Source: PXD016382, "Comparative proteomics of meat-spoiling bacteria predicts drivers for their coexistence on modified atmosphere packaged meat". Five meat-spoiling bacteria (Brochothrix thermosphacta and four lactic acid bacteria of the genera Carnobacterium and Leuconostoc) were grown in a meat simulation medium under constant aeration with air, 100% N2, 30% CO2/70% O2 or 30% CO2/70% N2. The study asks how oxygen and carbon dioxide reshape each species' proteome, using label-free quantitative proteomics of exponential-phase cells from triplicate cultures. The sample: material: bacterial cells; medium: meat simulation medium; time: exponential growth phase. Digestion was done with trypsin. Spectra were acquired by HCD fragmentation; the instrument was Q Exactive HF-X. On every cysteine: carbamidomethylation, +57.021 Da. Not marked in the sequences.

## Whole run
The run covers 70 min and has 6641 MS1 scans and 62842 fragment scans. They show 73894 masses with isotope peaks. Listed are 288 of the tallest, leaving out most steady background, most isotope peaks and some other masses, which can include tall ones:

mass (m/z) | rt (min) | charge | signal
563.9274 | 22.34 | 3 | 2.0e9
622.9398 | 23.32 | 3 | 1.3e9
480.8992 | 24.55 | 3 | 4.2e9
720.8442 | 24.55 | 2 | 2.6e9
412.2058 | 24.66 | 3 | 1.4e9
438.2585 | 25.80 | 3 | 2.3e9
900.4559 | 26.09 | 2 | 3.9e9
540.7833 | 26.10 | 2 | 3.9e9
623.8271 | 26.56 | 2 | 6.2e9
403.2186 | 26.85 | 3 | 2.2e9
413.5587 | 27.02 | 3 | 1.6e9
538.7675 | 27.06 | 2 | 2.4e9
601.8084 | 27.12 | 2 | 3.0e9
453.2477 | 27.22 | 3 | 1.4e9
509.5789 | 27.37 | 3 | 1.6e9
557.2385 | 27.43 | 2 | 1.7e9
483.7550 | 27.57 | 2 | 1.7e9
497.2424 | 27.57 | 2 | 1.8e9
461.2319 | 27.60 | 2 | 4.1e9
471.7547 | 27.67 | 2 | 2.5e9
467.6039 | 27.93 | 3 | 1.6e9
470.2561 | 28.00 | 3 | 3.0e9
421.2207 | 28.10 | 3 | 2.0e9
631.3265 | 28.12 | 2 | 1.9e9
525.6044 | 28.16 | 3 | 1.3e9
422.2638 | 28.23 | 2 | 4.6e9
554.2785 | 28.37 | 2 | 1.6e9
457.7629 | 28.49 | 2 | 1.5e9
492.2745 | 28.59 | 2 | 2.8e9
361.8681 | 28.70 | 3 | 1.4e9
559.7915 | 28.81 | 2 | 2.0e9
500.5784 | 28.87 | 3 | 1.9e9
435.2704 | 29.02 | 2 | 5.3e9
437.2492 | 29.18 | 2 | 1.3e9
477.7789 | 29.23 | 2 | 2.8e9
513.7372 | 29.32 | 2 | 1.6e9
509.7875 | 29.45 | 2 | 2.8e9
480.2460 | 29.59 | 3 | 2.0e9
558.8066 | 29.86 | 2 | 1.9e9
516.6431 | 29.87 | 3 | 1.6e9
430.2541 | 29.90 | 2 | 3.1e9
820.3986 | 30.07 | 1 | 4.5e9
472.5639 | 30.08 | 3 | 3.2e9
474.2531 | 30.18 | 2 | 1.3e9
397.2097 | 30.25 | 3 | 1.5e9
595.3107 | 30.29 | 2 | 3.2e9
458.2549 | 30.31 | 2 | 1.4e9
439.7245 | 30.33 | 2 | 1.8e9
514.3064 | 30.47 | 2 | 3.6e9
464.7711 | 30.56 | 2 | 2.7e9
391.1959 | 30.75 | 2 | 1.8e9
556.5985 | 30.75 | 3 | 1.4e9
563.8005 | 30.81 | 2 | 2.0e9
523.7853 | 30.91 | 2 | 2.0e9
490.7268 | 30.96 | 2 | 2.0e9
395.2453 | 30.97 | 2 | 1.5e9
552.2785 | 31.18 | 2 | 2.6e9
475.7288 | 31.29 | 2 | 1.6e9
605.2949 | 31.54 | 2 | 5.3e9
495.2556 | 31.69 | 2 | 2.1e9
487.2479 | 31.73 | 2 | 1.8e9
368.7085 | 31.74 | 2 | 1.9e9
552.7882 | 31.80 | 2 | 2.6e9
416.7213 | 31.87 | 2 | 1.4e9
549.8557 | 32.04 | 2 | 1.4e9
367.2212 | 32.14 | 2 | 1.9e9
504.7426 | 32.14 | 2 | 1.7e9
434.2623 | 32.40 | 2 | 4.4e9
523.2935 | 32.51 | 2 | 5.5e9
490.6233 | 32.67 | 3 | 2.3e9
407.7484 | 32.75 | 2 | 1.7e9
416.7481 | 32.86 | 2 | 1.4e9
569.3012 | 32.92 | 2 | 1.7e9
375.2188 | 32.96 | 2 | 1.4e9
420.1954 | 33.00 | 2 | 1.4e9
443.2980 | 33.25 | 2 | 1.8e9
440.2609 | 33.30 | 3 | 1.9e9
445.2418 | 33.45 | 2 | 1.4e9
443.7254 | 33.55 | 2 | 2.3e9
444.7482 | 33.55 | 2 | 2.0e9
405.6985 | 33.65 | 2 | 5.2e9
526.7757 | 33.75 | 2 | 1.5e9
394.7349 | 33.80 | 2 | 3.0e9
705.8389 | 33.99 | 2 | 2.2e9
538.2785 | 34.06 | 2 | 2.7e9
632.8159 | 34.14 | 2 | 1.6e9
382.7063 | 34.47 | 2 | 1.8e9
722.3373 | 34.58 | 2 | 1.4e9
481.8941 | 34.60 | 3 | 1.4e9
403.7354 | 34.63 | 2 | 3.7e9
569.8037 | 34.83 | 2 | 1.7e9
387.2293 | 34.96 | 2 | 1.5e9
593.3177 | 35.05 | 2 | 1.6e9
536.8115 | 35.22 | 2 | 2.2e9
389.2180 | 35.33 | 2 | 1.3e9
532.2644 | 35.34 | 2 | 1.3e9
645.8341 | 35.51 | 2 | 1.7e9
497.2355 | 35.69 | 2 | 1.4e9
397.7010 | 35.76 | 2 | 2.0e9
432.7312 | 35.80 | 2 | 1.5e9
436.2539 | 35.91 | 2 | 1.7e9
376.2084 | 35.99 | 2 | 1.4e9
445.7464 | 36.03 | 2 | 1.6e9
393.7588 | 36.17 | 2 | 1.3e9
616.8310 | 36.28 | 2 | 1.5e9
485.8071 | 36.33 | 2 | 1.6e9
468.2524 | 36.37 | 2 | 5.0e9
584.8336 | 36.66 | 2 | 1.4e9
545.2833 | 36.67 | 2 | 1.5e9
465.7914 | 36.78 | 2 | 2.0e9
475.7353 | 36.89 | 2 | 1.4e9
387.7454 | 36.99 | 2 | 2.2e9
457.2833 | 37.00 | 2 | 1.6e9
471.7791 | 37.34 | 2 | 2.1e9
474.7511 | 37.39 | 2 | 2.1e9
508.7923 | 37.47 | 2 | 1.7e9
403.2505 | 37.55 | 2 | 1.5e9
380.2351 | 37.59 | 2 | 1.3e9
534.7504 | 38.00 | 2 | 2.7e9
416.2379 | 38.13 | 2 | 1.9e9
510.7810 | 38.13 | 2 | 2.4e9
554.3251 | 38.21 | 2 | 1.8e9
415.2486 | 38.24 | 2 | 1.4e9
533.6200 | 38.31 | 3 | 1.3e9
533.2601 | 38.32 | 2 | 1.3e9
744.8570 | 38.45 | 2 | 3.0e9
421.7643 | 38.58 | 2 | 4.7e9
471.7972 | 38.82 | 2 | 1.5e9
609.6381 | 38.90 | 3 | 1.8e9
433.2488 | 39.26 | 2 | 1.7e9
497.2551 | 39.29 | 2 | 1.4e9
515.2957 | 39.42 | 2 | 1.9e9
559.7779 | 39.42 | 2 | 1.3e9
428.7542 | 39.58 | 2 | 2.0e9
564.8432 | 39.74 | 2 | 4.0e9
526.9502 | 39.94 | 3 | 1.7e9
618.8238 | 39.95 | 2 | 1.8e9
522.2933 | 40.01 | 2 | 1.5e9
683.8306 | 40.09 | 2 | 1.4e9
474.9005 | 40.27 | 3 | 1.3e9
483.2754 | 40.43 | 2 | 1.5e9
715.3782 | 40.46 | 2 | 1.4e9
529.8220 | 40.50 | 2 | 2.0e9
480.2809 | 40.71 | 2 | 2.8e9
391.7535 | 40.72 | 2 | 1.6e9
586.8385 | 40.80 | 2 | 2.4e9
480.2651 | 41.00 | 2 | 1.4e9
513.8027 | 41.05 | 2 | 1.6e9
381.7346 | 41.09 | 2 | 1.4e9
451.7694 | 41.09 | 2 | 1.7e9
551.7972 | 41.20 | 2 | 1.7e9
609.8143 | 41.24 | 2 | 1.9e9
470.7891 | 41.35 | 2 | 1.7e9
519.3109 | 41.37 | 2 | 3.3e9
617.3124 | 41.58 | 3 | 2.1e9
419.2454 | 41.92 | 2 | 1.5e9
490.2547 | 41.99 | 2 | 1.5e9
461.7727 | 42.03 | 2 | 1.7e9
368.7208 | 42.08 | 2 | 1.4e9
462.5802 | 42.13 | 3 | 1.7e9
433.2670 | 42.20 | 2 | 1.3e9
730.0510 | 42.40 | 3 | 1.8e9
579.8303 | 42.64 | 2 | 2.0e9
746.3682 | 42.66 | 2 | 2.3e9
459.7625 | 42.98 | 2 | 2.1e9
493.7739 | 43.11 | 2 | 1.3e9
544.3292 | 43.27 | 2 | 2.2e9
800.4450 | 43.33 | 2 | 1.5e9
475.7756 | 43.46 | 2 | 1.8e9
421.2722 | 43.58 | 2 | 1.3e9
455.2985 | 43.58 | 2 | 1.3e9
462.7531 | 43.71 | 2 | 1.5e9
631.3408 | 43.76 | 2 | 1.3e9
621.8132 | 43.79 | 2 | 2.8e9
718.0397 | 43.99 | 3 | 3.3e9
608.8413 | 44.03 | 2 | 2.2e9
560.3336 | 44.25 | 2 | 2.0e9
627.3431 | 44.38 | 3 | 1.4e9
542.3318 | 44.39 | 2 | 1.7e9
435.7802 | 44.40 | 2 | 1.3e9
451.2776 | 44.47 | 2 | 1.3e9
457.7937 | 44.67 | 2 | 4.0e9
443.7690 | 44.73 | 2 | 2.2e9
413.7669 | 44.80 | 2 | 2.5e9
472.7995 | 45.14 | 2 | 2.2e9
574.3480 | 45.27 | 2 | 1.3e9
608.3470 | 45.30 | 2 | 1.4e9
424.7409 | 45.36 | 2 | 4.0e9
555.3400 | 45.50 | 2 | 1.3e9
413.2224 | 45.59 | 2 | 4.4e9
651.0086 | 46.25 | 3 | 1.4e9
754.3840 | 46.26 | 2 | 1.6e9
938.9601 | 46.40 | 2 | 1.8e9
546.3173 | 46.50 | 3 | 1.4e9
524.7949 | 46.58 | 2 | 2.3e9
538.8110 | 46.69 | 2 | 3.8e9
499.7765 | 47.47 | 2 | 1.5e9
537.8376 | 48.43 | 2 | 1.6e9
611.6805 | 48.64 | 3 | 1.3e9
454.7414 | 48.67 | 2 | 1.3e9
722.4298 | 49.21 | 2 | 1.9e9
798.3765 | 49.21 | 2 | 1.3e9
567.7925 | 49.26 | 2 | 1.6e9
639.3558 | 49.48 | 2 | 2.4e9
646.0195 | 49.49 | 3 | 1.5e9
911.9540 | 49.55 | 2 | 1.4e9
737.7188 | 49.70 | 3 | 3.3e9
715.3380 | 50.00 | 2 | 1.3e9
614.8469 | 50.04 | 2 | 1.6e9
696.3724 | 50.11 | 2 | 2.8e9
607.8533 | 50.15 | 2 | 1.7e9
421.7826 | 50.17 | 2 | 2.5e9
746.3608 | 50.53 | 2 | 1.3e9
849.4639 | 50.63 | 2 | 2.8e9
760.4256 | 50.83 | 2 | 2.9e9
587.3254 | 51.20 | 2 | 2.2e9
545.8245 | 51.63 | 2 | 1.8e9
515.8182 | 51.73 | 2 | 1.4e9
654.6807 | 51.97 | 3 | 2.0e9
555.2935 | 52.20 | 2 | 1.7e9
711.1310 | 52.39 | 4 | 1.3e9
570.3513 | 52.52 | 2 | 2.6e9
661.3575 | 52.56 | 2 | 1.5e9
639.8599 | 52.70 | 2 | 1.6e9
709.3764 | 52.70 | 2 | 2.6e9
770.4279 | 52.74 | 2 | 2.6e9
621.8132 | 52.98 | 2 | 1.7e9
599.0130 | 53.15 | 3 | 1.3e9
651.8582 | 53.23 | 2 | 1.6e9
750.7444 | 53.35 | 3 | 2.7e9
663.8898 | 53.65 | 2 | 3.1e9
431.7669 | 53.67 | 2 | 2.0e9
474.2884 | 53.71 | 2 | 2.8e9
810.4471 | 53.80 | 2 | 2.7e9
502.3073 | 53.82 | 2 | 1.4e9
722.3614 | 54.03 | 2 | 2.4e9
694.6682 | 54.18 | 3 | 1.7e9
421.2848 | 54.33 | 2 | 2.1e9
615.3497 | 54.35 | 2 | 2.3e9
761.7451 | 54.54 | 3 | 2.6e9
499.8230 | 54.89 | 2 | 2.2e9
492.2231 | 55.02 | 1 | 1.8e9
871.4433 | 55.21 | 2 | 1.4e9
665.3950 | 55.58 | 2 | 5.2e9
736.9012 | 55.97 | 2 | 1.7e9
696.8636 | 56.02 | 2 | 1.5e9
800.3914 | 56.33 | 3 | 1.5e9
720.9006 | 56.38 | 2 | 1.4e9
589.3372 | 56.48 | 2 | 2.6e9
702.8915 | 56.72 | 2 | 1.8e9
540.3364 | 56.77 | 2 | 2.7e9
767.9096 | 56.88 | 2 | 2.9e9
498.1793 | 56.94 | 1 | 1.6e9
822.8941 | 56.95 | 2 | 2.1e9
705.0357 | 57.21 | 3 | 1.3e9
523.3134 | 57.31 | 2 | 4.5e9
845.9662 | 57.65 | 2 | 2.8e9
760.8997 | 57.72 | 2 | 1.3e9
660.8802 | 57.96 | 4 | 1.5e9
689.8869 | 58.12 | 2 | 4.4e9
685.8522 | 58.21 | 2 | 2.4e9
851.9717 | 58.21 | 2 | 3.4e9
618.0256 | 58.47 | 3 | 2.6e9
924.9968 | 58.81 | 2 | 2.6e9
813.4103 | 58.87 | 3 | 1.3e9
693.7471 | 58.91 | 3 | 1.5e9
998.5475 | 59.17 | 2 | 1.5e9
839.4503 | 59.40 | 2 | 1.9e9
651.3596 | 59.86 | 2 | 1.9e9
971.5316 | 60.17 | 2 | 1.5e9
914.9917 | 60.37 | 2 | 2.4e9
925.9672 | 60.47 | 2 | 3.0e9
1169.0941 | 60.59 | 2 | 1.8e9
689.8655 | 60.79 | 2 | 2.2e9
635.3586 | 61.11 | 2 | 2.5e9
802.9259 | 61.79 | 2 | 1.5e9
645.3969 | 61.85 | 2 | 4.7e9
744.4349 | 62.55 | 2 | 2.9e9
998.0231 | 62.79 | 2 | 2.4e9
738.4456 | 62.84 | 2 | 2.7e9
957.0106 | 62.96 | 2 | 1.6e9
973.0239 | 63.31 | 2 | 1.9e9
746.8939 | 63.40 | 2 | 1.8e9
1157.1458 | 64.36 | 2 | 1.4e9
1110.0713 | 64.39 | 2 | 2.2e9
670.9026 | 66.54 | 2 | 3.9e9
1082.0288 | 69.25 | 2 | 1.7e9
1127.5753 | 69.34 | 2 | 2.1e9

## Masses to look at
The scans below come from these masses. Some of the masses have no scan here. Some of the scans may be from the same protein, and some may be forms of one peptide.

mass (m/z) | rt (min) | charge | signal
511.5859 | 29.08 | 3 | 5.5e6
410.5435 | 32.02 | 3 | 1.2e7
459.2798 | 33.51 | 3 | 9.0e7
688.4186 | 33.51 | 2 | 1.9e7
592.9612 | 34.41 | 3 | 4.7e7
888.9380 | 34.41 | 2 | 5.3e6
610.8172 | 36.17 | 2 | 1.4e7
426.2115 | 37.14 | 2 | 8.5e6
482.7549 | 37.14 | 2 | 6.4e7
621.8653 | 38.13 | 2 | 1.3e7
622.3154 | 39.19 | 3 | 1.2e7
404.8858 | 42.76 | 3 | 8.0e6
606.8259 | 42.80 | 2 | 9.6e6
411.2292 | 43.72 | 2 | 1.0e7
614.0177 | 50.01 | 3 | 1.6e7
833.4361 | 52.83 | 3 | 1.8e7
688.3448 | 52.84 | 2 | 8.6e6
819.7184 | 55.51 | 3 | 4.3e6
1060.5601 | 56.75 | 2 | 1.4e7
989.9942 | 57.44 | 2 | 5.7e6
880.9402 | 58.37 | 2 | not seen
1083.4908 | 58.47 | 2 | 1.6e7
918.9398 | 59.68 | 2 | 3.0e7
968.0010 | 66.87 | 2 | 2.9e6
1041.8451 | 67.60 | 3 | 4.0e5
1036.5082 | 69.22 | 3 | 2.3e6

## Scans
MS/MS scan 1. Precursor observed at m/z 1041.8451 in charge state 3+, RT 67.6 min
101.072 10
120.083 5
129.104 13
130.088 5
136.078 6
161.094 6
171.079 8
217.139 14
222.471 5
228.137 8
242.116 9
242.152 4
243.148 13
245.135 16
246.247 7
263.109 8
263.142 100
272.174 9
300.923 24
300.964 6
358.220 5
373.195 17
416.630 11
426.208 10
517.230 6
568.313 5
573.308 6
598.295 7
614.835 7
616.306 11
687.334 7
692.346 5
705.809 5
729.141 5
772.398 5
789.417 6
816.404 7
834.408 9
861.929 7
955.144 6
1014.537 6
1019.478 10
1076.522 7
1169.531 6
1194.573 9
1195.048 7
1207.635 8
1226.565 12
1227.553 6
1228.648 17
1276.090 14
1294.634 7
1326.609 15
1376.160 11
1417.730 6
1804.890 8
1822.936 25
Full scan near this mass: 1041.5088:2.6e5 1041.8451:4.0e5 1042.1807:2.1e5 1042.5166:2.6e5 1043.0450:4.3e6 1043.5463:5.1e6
Best candidate: MLQVTVDDAIEADQVFEMLM[Oxidation]GDRVEPR
Reliability: 0.45
Not ruled out: MLQVTVDDAIEADQVFEM[Oxidation]LMGDRVEPR (0.45)
From: DNA gyrase subunit B (gyrB, A0AAW9K592)
Fragment assignments for the first candidate: imm(Q) (101.072), imm(F) (120.083), a2 (217.139), b2 (245.135), y2 (272.174), b3 (373.195), b5 (573.308), y14²⁺ (861.929), y17²⁺ (1019.478), y21-CH4SO²⁺ (1194.573), y21²⁺ (1226.565), y22²⁺ (1276.090), y23-CH4SO²⁺ (1294.634), y23²⁺ (1326.609), y24²⁺ (1376.160)

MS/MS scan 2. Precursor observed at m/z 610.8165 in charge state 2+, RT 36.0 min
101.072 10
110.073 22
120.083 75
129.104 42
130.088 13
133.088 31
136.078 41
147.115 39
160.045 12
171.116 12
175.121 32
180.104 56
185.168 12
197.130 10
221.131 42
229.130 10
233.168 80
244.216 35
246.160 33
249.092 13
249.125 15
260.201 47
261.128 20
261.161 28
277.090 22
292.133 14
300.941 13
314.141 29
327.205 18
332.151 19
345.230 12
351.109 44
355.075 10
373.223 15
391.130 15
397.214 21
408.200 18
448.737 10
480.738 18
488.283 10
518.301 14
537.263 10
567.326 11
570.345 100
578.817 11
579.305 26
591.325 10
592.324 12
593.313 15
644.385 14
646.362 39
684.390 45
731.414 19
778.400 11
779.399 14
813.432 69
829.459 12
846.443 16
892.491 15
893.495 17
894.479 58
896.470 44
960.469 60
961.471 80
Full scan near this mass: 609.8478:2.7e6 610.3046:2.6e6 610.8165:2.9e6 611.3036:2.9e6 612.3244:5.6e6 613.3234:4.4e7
Best candidate: FLM[Oxidation]ENPQVAR
Reliability: 0.99
Not ruled out: -
From: DNA gyrase subunit B (gyrB, A0AAW9K592)
Fragment assignments: imm(Q) (101.072), imm(F) (120.083), y1 (175.121), y2-NH3 (229.130), a2 (233.168), y2 (246.160), b2 (261.161), y3 (345.230), b3 (408.200), y8-CH4SO²⁺ (448.737), y8²⁺ (480.738), y5 (570.345), parent-CH4SO²⁺ (578.817), y6 (684.390), y7 (813.432), y8-CH4SO (896.470), y8 (960.469)

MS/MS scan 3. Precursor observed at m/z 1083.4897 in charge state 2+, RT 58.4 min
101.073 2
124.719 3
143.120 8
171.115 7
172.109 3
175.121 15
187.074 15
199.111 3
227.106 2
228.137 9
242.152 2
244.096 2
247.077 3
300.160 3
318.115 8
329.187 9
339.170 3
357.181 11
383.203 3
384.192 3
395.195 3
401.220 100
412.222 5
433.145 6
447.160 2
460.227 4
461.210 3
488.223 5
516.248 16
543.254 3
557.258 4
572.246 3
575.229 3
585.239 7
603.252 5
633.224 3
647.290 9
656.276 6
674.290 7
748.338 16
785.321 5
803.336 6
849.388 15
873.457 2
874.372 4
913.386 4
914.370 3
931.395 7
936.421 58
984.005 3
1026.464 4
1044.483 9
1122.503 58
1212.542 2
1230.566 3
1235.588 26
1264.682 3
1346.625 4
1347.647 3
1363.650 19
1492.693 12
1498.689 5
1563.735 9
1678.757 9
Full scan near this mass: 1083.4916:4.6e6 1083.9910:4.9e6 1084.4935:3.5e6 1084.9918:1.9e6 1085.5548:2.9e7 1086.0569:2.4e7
Best candidate: GLGEMDAEQLWSTTMDPER
Reliability: 0.99
Not ruled out: -
From: DNA gyrase subunit B (gyrB, A0AAW9K592)
Fragment assignments: imm(Q) (101.073), a2 (143.120), b2 (171.115), y1 (175.121), internal-GE (187.074), internal-PE-CO (199.111), internal-PE (227.106), b3 (228.137), internal-QL (242.152), internal-MD (247.077), internal-LGE (300.160), internal-GEM (318.115), a4 (329.187), b4-H2O (339.170), b4 (357.181), y3-NH3 (384.192), y3 (401.220), internal-GEMD (433.145), internal-EMDA (447.160), a5 (460.227), b5 (488.223), y4 (516.248), b6-H2O (585.239), b6 (603.252), y5 (647.290), b7-H2O (656.276), b7 (674.290), y6 (748.338), b8-H2O (785.321), b8 (803.336), y7 (849.388), b9-H2O (913.386), b9-NH3 (914.370), b9 (931.395), y8 (936.421), b10-H2O (1026.464), b10 (1044.483), y9 (1122.503), b11-H2O (1212.542), b11 (1230.566), y10 (1235.588), y11-NH3 (1346.625), y11 (1363.650), y12 (1492.693), y13 (1563.735), y14 (1678.757)

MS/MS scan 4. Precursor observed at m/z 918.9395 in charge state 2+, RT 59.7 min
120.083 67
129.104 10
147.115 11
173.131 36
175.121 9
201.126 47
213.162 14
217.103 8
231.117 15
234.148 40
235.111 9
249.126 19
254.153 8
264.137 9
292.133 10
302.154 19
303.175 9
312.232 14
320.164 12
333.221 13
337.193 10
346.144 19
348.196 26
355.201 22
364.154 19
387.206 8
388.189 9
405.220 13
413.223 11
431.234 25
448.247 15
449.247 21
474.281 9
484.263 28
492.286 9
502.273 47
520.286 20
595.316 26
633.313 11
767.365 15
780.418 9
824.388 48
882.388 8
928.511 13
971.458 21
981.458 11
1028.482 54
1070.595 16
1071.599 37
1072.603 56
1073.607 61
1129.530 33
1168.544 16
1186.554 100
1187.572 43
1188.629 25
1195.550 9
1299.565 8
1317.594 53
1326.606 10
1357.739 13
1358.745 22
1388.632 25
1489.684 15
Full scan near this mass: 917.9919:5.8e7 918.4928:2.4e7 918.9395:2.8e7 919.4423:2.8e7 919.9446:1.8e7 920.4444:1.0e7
Best candidate: SLFTAMGTGFGGDFDVSK
Reliability: 0.99
Not ruled out: -
From: DNA gyrase subunit B (gyrB, A0AAW9K592)
Fragment assignments: imm(F) (120.083), y1-H2O (129.104), y1 (147.115), a2 (173.131), b2 (201.126), internal-FT-H2O (231.117), y2 (234.148), internal-FT (249.126), internal-FTA-H2O (302.154), internal-FTA (320.164), y3 (333.221), b3 (348.196), b4-H2O (431.234), y4 (448.247), b4 (449.247), a5 (492.286), b5-H2O (502.273), b5 (520.286), y5 (595.316), b6-H2O (633.313), y7 (767.365), y8 (824.388), y9 (971.458), y10 (1028.482), y11 (1129.530), y12-H2O (1168.544), y12 (1186.554), y13 (1317.594), y14 (1388.632), y15 (1489.684)

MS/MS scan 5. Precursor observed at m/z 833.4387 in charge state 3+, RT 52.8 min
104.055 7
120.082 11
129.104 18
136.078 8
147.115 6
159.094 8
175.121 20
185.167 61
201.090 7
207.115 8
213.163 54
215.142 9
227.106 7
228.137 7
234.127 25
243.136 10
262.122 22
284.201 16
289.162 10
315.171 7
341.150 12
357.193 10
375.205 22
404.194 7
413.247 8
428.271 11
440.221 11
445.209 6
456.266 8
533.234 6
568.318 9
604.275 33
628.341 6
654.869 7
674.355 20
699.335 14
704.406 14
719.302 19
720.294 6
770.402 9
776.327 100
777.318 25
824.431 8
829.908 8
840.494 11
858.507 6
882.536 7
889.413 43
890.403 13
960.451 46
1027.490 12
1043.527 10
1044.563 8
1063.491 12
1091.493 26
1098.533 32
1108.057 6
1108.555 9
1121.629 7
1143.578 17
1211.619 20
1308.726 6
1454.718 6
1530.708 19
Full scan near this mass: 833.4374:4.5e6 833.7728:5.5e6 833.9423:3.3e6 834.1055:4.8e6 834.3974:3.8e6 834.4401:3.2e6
Best candidate: VLAESLNLKPENVMAIGDAENDR
Reliability: 0.99
Not ruled out: -
From: Cof-type HAD-IIB family hydrolase (RAK27_16935, A0AAW9KB16)
Fragment assignments: imm(M) (104.055), y1 (175.121), a2 (185.167), internal-AE (201.090), b2 (213.163), internal-PE (227.106), internal-LN (228.137), b3 (284.201), internal-SLN (315.171), internal-PEN (341.150), y3 (404.194), b4 (413.247), internal-PENV (440.221), y8²⁺ (445.209), y4 (533.234), y5 (604.275), b12²⁺ (654.869), b13²⁺ (704.406), y6 (719.302), y7 (776.327), y15²⁺ (829.908), b8 (840.494), y8 (889.413), y9 (960.451), y19²⁺ (1043.527), y10 (1091.493), y20²⁺ (1108.057), y20²⁺ isotope (1108.555), y21²⁺ (1143.578), b12 (1308.726), y14 (1530.708)

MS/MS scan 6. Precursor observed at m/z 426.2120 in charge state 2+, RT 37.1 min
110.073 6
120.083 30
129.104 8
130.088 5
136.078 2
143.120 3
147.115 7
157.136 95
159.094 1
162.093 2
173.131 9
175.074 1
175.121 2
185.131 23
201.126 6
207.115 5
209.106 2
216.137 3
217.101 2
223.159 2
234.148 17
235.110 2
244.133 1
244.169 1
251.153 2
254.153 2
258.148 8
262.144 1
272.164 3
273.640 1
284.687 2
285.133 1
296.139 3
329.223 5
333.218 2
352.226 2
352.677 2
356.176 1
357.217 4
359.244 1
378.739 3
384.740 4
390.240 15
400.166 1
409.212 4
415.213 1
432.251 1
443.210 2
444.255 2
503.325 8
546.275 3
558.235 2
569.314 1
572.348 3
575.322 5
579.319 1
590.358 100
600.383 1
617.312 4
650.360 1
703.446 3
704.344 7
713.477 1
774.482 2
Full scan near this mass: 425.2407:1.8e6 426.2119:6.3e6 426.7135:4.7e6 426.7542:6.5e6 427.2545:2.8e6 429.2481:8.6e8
Best candidate: FSAHFDK
Reliability: 0.90
Not ruled out: -
From: DNA gyrase subunit B (gyrB, A0AAW9K592)
Fragment assignments: imm(H) (110.073), imm(F) (120.083), y1-H2O (129.104), y1-NH3 (130.088), y1 (147.115), a2 (207.115), b2-H2O (217.101), b2 (235.110), y2-H2O (244.133), y2 (262.144), y4²⁺ (273.640), y6²⁺ (352.677), y3 (409.212), a4 (415.213), b4 (443.210), y4 (546.275), y5 (617.312), y6 (704.344)

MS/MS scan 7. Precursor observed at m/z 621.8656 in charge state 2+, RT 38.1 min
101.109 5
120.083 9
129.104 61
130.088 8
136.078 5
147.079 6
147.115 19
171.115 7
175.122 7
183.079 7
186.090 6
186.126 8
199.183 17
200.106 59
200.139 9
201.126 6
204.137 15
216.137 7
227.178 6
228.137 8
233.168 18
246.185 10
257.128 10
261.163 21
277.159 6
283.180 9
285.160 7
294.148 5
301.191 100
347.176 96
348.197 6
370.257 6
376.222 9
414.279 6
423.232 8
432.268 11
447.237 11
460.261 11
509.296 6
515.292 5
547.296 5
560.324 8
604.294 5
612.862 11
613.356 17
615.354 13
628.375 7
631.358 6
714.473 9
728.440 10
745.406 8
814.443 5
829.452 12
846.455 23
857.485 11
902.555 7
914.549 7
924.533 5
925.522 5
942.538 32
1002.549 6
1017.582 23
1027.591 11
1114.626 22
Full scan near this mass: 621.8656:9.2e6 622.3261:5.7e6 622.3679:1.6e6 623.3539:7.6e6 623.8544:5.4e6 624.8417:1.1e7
Best candidate: KSGLEISNLPGK
Reliability: 0.99
Not ruled out: -
From: DNA gyrase subunit B (gyrB, A0AAW9K592)
Fragment assignments: a1 (101.109), y1-H2O (129.104), y1-NH3 (130.088), y1 (147.115), y2-H2O (186.126), y2 (204.137), b2 (216.137), y3-H2O (283.180), y3 (301.191), y4 (414.279), b5 (515.292), parent-H2O²⁺ (612.862), parent-NH3²⁺ (613.356), y6 (615.354), b6 (628.375), y7 (728.440), b8 (829.452), y8 (857.485), a9 (914.549), b9-H2O (924.533), b9 (942.538), y10 (1027.591), y11 (1114.626)
Probably co-isolated: LGAGVTNAIGTGGR, 2+, precursor 622.35. Ions: b2 (171.115), y1 (175.122), y5 (447.237), y6 (560.324), y7 (631.358), y8 (745.406), y9 (846.455), y11 (1002.549)

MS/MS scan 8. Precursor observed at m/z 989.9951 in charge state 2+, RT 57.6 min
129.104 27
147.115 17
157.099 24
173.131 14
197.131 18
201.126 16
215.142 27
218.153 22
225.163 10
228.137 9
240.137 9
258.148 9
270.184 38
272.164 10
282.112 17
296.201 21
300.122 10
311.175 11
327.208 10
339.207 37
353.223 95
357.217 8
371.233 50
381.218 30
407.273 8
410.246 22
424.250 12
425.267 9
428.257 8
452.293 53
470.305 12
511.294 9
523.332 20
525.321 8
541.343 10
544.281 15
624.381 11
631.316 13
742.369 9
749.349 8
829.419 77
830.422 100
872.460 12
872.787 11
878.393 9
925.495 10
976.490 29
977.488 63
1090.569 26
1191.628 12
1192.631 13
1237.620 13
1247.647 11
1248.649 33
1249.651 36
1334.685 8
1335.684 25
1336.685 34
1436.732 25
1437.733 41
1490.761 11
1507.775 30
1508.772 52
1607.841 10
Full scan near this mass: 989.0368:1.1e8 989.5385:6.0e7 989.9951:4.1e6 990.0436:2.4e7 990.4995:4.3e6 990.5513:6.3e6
Best candidate: DPSISEIFIVEGDSAGGSAK
Reliability: 0.75
Not ruled out: -
From: DNA gyrase subunit B (gyrB, A0AAW9K592), if the peptide is right
Fragment assignments: y1-H2O (129.104), y1 (147.115), y2-NH3 (201.126), y2 (218.153), b3-H2O (282.112), b3 (300.122), b7 (742.369), y9 (749.349), y10 (878.393), y13 (1237.620)
Probably co-isolated: GVLTVATSGTLFPTSYYAK, 2+, precursor 988.54. Ions: b2 (157.099), b3 (270.184), b4 (371.233), y3 (381.218), b5 (470.305), b6 (541.343), y4 (544.281), y5 (631.316), y7 (829.419), y8 (976.490), y11 (1247.647), y12 (1334.685)

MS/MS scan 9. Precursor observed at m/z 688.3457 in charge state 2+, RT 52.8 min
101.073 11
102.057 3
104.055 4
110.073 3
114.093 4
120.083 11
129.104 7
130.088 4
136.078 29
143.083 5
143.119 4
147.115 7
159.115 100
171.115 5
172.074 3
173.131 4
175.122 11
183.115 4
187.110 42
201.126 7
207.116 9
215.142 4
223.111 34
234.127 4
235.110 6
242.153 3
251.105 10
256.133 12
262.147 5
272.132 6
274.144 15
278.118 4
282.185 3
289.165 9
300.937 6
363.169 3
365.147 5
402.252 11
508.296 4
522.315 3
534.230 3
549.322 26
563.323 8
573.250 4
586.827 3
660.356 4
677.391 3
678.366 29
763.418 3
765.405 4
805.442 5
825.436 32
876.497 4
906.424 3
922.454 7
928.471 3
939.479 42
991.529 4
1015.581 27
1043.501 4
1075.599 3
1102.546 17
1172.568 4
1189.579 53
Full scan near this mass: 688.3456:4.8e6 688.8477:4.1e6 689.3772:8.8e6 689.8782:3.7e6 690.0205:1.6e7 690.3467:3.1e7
Best candidate: SVSYNFEFLNR
Reliability: 0.99
Not ruled out: -
From: Cof-type HAD-IIB family hydrolase (RAK27_16935, A0AAW9KB16)
Fragment assignments: imm(E) (102.057), imm(F) (120.083), imm(Y) (136.078), a2 (159.115), y1 (175.122), b2 (187.110), internal-SY-CO (223.111), internal-SY (251.105), b3-H2O (256.133), b3 (274.144), internal-YN (278.118), y2 (289.165), y3 (402.252), b5-NH3 (534.230), y4 (549.322), y5-H2O (660.356), y5 (678.366), y6 (825.436), y7-NH3 (922.454), y7 (939.479), y8 (1102.546), y9 (1189.579)

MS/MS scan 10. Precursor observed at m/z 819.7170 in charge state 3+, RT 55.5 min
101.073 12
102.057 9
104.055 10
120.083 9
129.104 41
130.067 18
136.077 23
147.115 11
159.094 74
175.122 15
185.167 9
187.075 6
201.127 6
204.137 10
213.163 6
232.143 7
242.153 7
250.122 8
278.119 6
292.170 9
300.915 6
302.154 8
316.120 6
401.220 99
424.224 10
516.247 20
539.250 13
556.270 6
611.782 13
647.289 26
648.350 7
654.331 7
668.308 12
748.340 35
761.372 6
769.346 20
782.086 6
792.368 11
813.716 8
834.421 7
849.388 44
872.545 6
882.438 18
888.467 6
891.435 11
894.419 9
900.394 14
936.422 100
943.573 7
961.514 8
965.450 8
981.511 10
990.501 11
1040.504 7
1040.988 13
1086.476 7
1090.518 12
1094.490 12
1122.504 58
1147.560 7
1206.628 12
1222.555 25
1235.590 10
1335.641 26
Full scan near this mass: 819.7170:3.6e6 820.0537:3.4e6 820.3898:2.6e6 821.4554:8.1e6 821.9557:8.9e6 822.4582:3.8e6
Against scan 3, the neutral mass is about 291.16 Da heavier. The peaks in common include scan 3's y3, y4, y5, y6, y7, y8, y9 and y10. Moved by the same mass: that scan's b4 to 648.350 (b6 here), b6 to 894.419 (b8 here), b7 to 965.450 (b9 here), b8 to 1094.490 (b10 here), b9 to 1222.555 (b11 here).
Best candidate: YKGLGEMDAEQLWSTTMDPER
Reliability: 0.99
Not ruled out: -
From: DNA gyrase subunit B (gyrB, A0AAW9K592)
Fragment assignments: imm(Q) (101.073), imm(E) (102.057), imm(M) (104.055), imm(Y) (136.077), imm(W) (159.094), y1 (175.122), internal-GE (187.075), internal-QL (242.153), b2 (292.170), internal-DAE (316.120), y3 (401.220), y4 (516.247), b11²⁺ (611.782), y5 (647.289), b6 (648.350), y6 (748.340), b7-H2O (761.372), parent-H2O³⁺ (813.716), y7 (849.388), b8 (894.419), y8 (936.422), b9 (965.450), b10 (1094.490), y9 (1122.504), b11 (1222.555), y10 (1235.590), b12 (1335.641)

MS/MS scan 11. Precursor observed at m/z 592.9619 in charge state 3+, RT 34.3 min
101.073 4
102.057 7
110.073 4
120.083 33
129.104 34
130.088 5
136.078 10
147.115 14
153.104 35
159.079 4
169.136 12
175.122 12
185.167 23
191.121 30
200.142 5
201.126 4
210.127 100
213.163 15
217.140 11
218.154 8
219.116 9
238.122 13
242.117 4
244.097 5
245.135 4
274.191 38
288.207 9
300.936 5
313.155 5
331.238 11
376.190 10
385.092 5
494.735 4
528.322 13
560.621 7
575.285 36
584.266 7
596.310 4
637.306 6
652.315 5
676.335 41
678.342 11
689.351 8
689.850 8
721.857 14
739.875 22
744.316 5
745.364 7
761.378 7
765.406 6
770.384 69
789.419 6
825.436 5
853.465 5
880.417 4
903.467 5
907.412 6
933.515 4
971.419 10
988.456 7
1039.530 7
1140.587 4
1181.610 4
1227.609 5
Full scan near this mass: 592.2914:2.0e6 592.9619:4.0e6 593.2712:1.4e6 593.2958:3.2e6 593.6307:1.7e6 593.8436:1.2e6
Best candidate: LMKENEENLTGEDVR
Reliability: 0.99
Not ruled out: -
From: DNA gyrase subunit B (gyrB, A0AAW9K592)
Fragment assignments: imm(E) (102.057), y1 (175.122), a2 (217.140), b2 (245.135), y2 (274.191), b8²⁺ (494.735), y5 (575.285), y6 (676.335), b6 (745.364), y7 (789.419), y8 (903.467), b8-NH3 (971.419), b8 (988.456)

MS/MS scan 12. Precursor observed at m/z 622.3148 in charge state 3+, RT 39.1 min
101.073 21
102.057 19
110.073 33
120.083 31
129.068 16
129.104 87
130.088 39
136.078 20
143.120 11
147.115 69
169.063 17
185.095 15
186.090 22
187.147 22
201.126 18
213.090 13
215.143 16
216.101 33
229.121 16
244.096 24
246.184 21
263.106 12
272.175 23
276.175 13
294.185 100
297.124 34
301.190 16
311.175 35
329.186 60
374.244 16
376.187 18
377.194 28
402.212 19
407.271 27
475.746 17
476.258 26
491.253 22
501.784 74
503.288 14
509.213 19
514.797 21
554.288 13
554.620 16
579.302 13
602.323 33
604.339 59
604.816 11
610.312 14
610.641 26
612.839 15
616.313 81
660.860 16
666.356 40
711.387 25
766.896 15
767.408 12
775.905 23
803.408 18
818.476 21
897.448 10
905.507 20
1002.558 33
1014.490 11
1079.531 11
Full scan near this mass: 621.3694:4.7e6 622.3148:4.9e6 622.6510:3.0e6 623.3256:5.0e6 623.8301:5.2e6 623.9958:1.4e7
Best candidate: EGQETLKEFHYEGGIK
Reliability: 0.99
Not ruled out: -
From: DNA gyrase subunit B (gyrB, A0AAW9K592)
Fragment assignments: imm(Q) (101.073), a1 (102.057), imm(H) (110.073), imm(F) (120.083), y1-H2O (129.104), y1-NH3 (130.088), imm(Y) (136.078), y1 (147.115), b2-H2O (169.063), internal-EGG (244.096), b3-H2O (297.124), y4 (374.244), y7²⁺ (402.212), y8²⁺ (475.746), y5 (503.288), y15³⁺ (579.302), parent-H2O³⁺ (616.313), y11²⁺ (660.860), y6 (666.356), y12²⁺ (711.387), y13-H2O²⁺ (766.896), y13²⁺ (775.905), y7 (803.408), b8-H2O (897.448), y9 (1079.531)

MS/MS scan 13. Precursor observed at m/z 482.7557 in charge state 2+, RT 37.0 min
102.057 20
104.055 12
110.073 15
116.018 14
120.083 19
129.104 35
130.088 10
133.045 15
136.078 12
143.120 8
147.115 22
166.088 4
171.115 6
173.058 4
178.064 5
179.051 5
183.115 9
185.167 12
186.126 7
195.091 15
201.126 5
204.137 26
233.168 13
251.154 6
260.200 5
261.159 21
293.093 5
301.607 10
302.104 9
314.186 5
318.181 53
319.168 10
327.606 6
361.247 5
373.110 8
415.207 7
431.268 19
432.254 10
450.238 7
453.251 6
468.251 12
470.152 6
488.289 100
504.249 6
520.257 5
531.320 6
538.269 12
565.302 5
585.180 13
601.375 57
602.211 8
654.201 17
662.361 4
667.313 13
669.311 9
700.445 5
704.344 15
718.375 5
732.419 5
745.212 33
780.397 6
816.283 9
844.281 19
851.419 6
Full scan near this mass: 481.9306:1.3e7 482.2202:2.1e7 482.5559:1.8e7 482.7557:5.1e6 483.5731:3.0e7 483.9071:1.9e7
Best candidate: LFSAHFDK
Reliability: 0.35
Not ruled out: -
From: DNA gyrase subunit B (gyrB, A0AAW9K592), if the peptide is right
Fragment assignments: imm(H) (110.073), imm(F) (120.083), y1-NH3 (130.088), y1 (147.115), a2 (233.168), b2 (261.159), b5-H2O (538.269), y6 (704.344), y7 (851.419)

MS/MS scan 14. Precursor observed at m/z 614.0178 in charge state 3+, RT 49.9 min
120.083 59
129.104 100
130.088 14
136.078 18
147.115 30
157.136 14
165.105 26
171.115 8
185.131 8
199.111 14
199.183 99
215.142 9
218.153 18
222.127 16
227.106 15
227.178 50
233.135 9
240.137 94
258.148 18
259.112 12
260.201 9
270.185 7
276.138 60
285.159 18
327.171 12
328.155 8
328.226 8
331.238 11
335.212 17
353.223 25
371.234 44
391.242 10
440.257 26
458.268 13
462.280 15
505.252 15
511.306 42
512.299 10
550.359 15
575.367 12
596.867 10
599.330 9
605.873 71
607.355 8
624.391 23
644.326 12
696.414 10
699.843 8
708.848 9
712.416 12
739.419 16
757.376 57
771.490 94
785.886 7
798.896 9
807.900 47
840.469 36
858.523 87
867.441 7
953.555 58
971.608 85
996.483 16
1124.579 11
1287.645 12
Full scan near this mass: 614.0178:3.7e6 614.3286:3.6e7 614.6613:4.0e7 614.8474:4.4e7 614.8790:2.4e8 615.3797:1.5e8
Best candidate: ILQKDEILM[Oxidation]DHLQVK at M+1
Reliability: 0.80
Not ruled out: -
Fragment assignments: y1-H2O (129.104), y1-NH3 (130.088), y1 (147.115), a2 (199.183), b2 (227.178), y5 (624.391), y6 (739.419)
Probably co-isolated: EKLSPVLAMIK, 2+, precursor 614.88. Ions: b2 (258.148), y2 (260.201), b3 (371.234), y3 (391.242), b4 (458.268), y4 (462.280), y5 (575.367), y7 (771.490), y8 (858.523), y9 (971.608)

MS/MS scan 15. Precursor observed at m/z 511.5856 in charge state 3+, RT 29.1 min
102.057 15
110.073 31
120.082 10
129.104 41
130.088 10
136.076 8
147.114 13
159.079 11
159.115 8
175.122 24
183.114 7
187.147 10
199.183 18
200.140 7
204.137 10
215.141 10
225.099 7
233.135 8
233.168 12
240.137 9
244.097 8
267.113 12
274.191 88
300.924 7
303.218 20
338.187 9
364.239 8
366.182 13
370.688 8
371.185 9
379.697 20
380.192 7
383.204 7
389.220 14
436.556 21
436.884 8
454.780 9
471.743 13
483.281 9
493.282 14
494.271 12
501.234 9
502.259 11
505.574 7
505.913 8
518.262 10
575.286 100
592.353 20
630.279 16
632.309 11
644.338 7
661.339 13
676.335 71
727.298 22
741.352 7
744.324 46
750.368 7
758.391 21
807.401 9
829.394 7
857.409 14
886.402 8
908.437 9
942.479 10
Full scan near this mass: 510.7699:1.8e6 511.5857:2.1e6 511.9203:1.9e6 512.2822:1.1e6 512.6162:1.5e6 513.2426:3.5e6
Compared with scan 11, this peptide measures about 244.13 Da lighter. Shared peaks include that scan's y1, y2, y5 and y6. Moved by the same mass: that scan's b6 to 501.234 (b4 here), b8 to 744.324 (b6 here).
Best candidate: KENEENLTGEDVR
Reliability: 0.99
Not ruled out: -
From: DNA gyrase subunit B (gyrB, A0AAW9K592)
Fragment assignments: imm(E) (102.057), internal-TG (159.079), y1 (175.122), internal-LT-CO (187.147), internal-LT (215.141), b2-H2O (240.137), internal-EN (244.097), y2 (274.191), y3 (389.220), b4 (501.234), parent-NH3³⁺ (505.913), y4 (518.262), y5 (575.286), b5 (630.279), y6 (676.335), b6-NH3 (727.298), b6 (744.324), b7 (857.409)

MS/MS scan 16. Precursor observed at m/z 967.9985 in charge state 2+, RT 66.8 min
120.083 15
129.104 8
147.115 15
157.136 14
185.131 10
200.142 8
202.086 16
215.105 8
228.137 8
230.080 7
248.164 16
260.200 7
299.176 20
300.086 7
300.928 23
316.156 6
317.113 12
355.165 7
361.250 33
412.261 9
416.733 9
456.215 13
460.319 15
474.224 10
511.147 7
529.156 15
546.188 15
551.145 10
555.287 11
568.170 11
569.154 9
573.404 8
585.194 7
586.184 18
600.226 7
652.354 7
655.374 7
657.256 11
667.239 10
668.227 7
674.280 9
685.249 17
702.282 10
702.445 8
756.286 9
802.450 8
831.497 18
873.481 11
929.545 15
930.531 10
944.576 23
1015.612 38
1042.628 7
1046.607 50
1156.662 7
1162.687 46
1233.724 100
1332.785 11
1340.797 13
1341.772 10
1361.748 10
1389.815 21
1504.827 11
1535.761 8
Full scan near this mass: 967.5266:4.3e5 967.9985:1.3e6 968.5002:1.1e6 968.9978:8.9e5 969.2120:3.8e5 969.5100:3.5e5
Best candidate: SNDNDGVAFAIEELVLTK
Reliability: 0.99
Not ruled out: -
From: Cof-type HAD-IIB family hydrolase (RAK27_16935, A0AAW9KB16)
Fragment assignments: imm(F) (120.083), y1-H2O (129.104), y1 (147.115), internal-AI-CO (157.136), internal-AI (185.131), b2 (202.086), internal-GVA (228.137), internal-ND (230.080), y2 (248.164), b3-NH3 (300.086), b3 (317.113), y3 (361.250), y4 (460.319), b5-NH3 (529.156), b5 (546.188), y5 (573.404), b6-H2O (585.194), b6-NH3 (586.184), a7 (674.280), b7-NH3 (685.249), b7 (702.282), y6 (702.445), b8-NH3 (756.286), y7 (831.497), y8 (944.576), y9 (1015.612), y10 (1162.687), y11 (1233.724), y12 (1332.785), y13 (1389.815), y14 (1504.827)
Probably co-isolated: DVTGTVDSIPLIASSIMSK, 2+, precursor 967.52. Ions: b2 (215.105), b3 (316.156), b5 (474.224), y10 (1046.607), y13 (1361.748)

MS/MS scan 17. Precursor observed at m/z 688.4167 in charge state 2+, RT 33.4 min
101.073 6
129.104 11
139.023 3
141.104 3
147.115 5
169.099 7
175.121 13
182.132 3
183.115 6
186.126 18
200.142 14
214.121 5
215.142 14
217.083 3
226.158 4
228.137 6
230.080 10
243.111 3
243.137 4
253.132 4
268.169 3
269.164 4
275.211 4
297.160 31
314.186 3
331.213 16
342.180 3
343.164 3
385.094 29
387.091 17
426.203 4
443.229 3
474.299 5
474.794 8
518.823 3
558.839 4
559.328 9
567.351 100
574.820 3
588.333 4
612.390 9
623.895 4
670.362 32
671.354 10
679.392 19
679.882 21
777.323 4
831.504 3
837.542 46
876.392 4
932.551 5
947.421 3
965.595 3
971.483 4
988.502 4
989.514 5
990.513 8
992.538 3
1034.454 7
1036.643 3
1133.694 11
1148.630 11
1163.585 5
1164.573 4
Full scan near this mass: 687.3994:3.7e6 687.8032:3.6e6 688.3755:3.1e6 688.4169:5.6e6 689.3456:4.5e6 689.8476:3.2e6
Best candidate: EIPAQPKPVIQR
Reliability: 0.99
Not ruled out: -
From: DNA gyrase subunit B (gyrB, A0AAW9K592)
Fragment assignments: imm(Q) (101.073), internal-PA-CO (141.104), internal-PA (169.099), y1 (175.121), a2 (215.142), internal-PK (226.158), b2 (243.137), internal-PAQ (297.160), y8-NH3²⁺ (474.794), y9²⁺ (518.823), y10-NH3²⁺ (558.839), y10²⁺ (567.351), y5 (612.390), y11²⁺ (623.895), y7 (837.542), y8 (965.595), y9 (1036.643), y10 (1133.694)

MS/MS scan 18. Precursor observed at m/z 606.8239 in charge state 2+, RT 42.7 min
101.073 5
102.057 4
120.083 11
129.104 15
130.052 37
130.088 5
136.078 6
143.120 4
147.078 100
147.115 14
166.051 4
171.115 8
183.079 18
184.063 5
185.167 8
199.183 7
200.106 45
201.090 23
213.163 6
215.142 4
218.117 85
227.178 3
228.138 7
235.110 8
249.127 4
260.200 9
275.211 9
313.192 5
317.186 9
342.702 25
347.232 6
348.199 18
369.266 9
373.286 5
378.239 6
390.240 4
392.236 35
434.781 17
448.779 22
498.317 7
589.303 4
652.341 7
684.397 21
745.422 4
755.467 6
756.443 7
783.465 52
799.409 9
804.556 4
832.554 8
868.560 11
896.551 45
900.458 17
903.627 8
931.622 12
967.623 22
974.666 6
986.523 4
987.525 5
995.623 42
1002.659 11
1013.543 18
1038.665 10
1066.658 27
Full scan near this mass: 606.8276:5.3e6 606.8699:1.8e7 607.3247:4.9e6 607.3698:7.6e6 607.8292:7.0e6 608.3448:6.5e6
Best candidate: AQLTFFDDKK
Reliability: 0.99
Not ruled out: -
From: Cof-type HAD-IIB family hydrolase (RAK27_16935, A0AAW9KB16)
Fragment assignments: imm(Q) (101.073), imm(F) (120.083), y1-H2O (129.104), y1-NH3 (130.088), y1 (147.115), b2-NH3 (183.079), b2 (200.106), y2 (275.211), b3 (313.192), y3 (390.240), y5 (652.341), y6 (799.409), y7 (900.458), y8 (1013.543)

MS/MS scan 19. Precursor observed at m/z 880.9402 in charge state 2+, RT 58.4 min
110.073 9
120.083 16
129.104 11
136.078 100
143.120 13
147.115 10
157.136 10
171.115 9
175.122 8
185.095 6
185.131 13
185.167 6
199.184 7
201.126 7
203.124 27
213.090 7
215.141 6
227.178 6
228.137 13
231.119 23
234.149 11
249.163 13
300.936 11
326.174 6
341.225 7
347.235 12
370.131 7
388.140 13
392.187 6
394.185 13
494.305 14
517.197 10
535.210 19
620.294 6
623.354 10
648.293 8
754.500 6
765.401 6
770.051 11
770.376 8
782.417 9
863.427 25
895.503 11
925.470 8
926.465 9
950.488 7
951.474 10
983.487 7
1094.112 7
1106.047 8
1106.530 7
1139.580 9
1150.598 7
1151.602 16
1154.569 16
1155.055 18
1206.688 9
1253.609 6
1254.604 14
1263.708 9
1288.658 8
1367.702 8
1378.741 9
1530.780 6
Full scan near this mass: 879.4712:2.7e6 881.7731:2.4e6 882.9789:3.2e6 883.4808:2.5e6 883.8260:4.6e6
Best candidate: MVYLDSDAELEAYLK at M+1
Reliability: 0.80
Not ruled out: -
From: DNA gyrase subunit B (gyrB, A0AAW9K592), if the peptide is right
Fragment assignments: y1-H2O (129.104), imm(Y) (136.078), y1 (147.115), a2 (203.124), b2 (231.119), internal-YLD (392.187), b3 (394.185), y4 (494.305), y5 (623.354), y11 (1253.609), y11 isotope (1254.604)

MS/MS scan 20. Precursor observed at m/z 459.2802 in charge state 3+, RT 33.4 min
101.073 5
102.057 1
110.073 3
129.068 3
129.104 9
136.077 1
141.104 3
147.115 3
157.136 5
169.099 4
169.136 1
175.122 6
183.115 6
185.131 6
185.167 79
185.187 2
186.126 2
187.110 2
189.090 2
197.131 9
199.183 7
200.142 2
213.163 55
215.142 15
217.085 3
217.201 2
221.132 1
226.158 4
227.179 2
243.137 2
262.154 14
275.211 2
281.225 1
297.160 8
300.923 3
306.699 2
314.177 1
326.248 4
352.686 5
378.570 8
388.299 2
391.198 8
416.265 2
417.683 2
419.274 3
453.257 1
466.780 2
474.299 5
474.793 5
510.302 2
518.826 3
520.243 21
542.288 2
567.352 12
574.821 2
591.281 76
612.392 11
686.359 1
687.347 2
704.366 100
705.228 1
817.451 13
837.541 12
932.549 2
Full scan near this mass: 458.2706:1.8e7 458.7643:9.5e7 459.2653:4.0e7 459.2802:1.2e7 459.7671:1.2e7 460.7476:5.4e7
The same neutral mass as scan 17, in a different charge state and at about the same time. Recurring here: that scan's b2, y1, y5, y7, y9²⁺ and y10²⁺.
Best candidate: EIPAQPKPVIQR
Reliability: 0.90
Not ruled out: -
From: DNA gyrase subunit B (gyrB, A0AAW9K592)
Fragment assignments: imm(Q) (101.073), a1 (102.057), y1 (175.122), a2 (215.142), b2 (243.137), y5²⁺ (306.699), y10³⁺ (378.570), y3 (416.265), y7²⁺ (419.274), y8-NH3²⁺ (474.793), y9²⁺ (518.826), y10²⁺ (567.352), y5 (612.392), y7 (837.541)
Probably co-isolated: VLIAEESR, 2+, precursor 458.76. Ions: b2 (213.163), y2 (262.154), b3 (326.248), y3 (391.198), y4 (520.243), y5 (591.281), y6 (704.366), y7 (817.451)

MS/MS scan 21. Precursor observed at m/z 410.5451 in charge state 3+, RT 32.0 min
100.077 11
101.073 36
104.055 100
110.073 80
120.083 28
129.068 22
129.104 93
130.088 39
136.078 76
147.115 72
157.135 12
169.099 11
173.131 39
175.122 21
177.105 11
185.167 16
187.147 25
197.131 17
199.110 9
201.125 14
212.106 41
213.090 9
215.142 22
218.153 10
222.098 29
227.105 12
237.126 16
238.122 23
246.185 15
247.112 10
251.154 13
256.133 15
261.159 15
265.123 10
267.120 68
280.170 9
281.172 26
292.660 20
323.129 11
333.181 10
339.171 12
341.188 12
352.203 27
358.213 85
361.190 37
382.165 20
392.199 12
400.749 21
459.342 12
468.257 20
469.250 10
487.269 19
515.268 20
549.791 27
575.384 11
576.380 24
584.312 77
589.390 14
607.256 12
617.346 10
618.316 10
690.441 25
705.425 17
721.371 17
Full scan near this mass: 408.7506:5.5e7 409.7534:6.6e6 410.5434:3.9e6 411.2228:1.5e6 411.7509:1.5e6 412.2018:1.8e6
Best candidate: MYTLHPEPNK
Reliability: 0.99
Not ruled out: -
From: Cof-type HAD-IIB family hydrolase (RAK27_16935, A0AAW9KB16)
Fragment assignments: imm(M) (104.055), imm(H) (110.073), y1-H2O (129.104), y1-NH3 (130.088), imm(Y) (136.078), y1 (147.115), internal-TL-CO (187.147), internal-TL-H2O (197.131), internal-PE-CO (199.110), internal-PN (212.106), internal-TL (215.142), internal-PE (227.105), internal-YT-CO (237.126), internal-YT-H2O (247.112), internal-LH (251.154), y2 (261.159), internal-YT (265.123), a2 (267.120), y5²⁺ (292.660), y3-NH3 (341.188), internal-TLH (352.203), y3 (358.213), y6²⁺ (361.190), y8²⁺ (468.257), y4-H2O (469.250), internal-YTLH (515.268), y9²⁺ (549.791), y5 (584.312), y6 (721.371)

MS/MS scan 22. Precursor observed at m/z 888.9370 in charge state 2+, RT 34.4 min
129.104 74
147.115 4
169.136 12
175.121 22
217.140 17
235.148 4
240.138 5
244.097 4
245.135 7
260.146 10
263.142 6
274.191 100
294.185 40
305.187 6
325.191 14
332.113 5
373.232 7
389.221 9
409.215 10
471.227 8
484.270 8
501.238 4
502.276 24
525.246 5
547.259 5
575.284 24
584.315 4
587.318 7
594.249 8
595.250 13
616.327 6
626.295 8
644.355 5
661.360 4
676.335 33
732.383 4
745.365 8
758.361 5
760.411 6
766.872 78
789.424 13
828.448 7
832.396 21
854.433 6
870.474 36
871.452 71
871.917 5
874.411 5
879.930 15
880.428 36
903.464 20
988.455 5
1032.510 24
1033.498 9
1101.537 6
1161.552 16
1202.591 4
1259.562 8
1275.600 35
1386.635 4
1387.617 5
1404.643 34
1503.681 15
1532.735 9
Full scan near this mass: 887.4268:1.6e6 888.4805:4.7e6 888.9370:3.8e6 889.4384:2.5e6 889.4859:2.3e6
The same neutral mass as scan 11, at another charge and at about the same time. The peaks in common include scan 11's b6, b8, y1, y2, y5, y6, y7 and y8.
Best candidate: LMKENEENLTGEDVR
Reliability: 0.99
Not ruled out: -
From: DNA gyrase subunit B (gyrB, A0AAW9K592)
Fragment assignments: y1 (175.121), a2 (217.140), internal-EN (244.097), b2 (245.135), internal-MK (260.146), y2 (274.191), b3 (373.232), y3 (389.221), b4-H2O (484.270), y4-NH3 (501.238), b4 (502.276), y5 (575.284), y6 (676.335), b6 (745.365), y13-NH3²⁺ (758.361), y13²⁺ (766.872), y7 (789.424), y14²⁺ (832.396), b7 (874.411), parent-H2O²⁺ (879.930), parent-NH3²⁺ (880.428), y8 (903.464), b8 (988.455), y9 (1032.510), b9 (1101.537), y10 (1161.552), b10 (1202.591), y11 (1275.600), y12-H2O (1386.635), y12-NH3 (1387.617), y12 (1404.643), b13 (1503.681), y13 (1532.735)

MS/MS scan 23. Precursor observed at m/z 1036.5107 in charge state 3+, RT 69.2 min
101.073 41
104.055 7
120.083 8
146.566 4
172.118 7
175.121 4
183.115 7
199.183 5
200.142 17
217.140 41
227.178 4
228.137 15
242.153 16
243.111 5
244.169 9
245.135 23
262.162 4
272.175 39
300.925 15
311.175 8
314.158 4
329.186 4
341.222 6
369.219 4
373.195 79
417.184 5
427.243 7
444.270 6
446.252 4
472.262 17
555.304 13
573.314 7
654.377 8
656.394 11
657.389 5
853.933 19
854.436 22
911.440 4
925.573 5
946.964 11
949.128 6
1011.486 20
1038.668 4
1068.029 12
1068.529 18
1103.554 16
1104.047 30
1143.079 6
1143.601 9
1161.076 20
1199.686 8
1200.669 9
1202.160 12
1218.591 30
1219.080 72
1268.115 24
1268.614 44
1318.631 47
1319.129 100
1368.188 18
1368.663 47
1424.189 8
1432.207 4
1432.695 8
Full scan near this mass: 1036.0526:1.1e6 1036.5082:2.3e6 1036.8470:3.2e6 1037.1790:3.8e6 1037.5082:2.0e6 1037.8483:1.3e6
Best candidate: MLQVTVDDAIEADQVFEMLMGDRVEPR
Reliability: 0.99
Not ruled out: -
From: DNA gyrase subunit B (gyrB, A0AAW9K592)
Fragment assignments: imm(Q) (101.073), imm(M) (104.055), imm(F) (120.083), y1 (175.121), internal-QV-CO (200.142), a2 (217.140), internal-QV (228.137), internal-LQ (242.153), b2 (245.135), y2 (272.175), internal-QVT-H2O (311.175), internal-QVT (329.186), internal-LQV (341.222), b3 (373.195), internal-LMGD (417.184), a4 (444.270), b4 (472.262), b5-H2O (555.304), b5 (573.314), b6-H2O (654.377), y5 (656.394), y14²⁺ (853.933), y14²⁺ isotope (854.436), y15²⁺ (911.440), y16²⁺ (946.964), y17²⁺ (1011.486), y18²⁺ (1068.029), y18²⁺ isotope (1068.529), y19²⁺ (1103.554), y19²⁺ isotope (1104.047), y20²⁺ (1161.076), y21²⁺ (1218.591), y22²⁺ (1268.115), y22²⁺ isotope (1268.614), y23²⁺ (1318.631), y23²⁺ isotope (1319.129), y24²⁺ (1368.188), y25²⁺ (1432.207)

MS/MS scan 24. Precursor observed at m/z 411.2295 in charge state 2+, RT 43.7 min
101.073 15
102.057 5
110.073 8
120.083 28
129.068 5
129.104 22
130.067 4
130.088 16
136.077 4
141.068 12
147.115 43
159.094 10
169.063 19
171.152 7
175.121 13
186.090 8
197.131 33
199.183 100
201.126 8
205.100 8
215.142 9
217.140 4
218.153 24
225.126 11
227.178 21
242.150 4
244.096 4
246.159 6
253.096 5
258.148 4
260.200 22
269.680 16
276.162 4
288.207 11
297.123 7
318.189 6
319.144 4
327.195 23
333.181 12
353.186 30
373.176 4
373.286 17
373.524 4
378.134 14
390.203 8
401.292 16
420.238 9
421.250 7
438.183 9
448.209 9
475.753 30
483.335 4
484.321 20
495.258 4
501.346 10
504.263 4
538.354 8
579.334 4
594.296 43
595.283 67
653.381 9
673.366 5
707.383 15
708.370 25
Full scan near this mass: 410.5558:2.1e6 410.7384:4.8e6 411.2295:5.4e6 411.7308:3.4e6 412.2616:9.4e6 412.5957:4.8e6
Best candidate: LLFDDAK
Reliability: 0.99
Not ruled out: -
From: Cof-type HAD-IIB family hydrolase (RAK27_16935, A0AAW9KB16)
Fragment assignments: imm(F) (120.083), y1-H2O (129.104), y1-NH3 (130.088), y1 (147.115), a2 (199.183), y2-NH3 (201.126), y2 (218.153), b2 (227.178), y3 (333.181), internal-FDD (378.134), y4 (448.209), y5 (595.283), y6 (708.370)

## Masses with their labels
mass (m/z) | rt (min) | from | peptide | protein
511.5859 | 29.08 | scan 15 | KENEENLTGEDVR | gyrB
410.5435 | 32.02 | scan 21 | MYTLHPEPNK | Cof-type HAD-IIB family hydrolase (A0AAW9KB16)
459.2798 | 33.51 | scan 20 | EIPAQPKPVIQR | gyrB
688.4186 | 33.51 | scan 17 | EIPAQPKPVIQR | gyrB
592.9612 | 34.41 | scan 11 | LMKENEENLTGEDVR | gyrB
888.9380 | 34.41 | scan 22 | LMKENEENLTGEDVR | gyrB
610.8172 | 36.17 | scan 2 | FLM[Oxidation]ENPQVAR | gyrB
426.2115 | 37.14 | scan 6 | FSAHFDK | gyrB
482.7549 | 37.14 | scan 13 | LFSAHFDK (only a guess) | gyrB, if the peptide is right
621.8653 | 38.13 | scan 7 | KSGLEISNLPGK | gyrB
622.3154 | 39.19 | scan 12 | EGQETLKEFHYEGGIK | gyrB
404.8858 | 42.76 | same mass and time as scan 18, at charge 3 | AQLTFFDDKK | Cof-type HAD-IIB family hydrolase (A0AAW9KB16)
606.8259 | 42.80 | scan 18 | AQLTFFDDKK | Cof-type HAD-IIB family hydrolase (A0AAW9KB16)
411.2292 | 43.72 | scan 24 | LLFDDAK | Cof-type HAD-IIB family hydrolase (A0AAW9KB16)
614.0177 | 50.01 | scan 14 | ILQKDEILM[Oxidation]DHLQVK at M+1 (uncertain) | -
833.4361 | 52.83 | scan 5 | VLAESLNLKPENVMAIGDAENDR | Cof-type HAD-IIB family hydrolase (A0AAW9KB16)
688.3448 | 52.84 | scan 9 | SVSYNFEFLNR | Cof-type HAD-IIB family hydrolase (A0AAW9KB16)
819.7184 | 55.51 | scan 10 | YKGLGEMDAEQLWSTTMDPER | gyrB
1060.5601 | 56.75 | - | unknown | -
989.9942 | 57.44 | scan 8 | DPSISEIFIVEGDSAGGSAK (uncertain) | gyrB, if the peptide is right
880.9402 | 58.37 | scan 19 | MVYLDSDAELEAYLK at M+1 (uncertain) | gyrB, if the peptide is right
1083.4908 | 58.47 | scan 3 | GLGEMDAEQLWSTTMDPER | gyrB
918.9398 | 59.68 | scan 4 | SLFTAMGTGFGGDFDVSK | gyrB
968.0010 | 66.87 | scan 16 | SNDNDGVAFAIEELVLTK | Cof-type HAD-IIB family hydrolase (A0AAW9KB16)
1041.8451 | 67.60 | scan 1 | MLQVTVDDAIEADQVFEMLM[Oxidation]GDRVEPR (site uncertain) | gyrB
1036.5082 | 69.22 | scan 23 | MLQVTVDDAIEADQVFEMLMGDRVEPR | gyrB

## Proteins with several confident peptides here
- Scans 1, 2, 3, 4, 6, 7, 10, 11, 12, 15, 17, 20, 22 and 23: 11 peptides of DNA gyrase subunit B (gyrB, A0AAW9K592). These scans cover residues 219-234, 313-327, 364-380, 406-417, 480-497, 568-600 and 603-629 of its 645 residues. Scans 8, 13 and 19 may belong here too.
- Scans 5, 9, 16, 18, 21 and 24: 6 peptides of Cof-type HAD-IIB family hydrolase (RAK27_16935, A0AAW9KB16). These scans cover residues 104-130, 182-192, 202-224 and 253-270 of its 270 residues.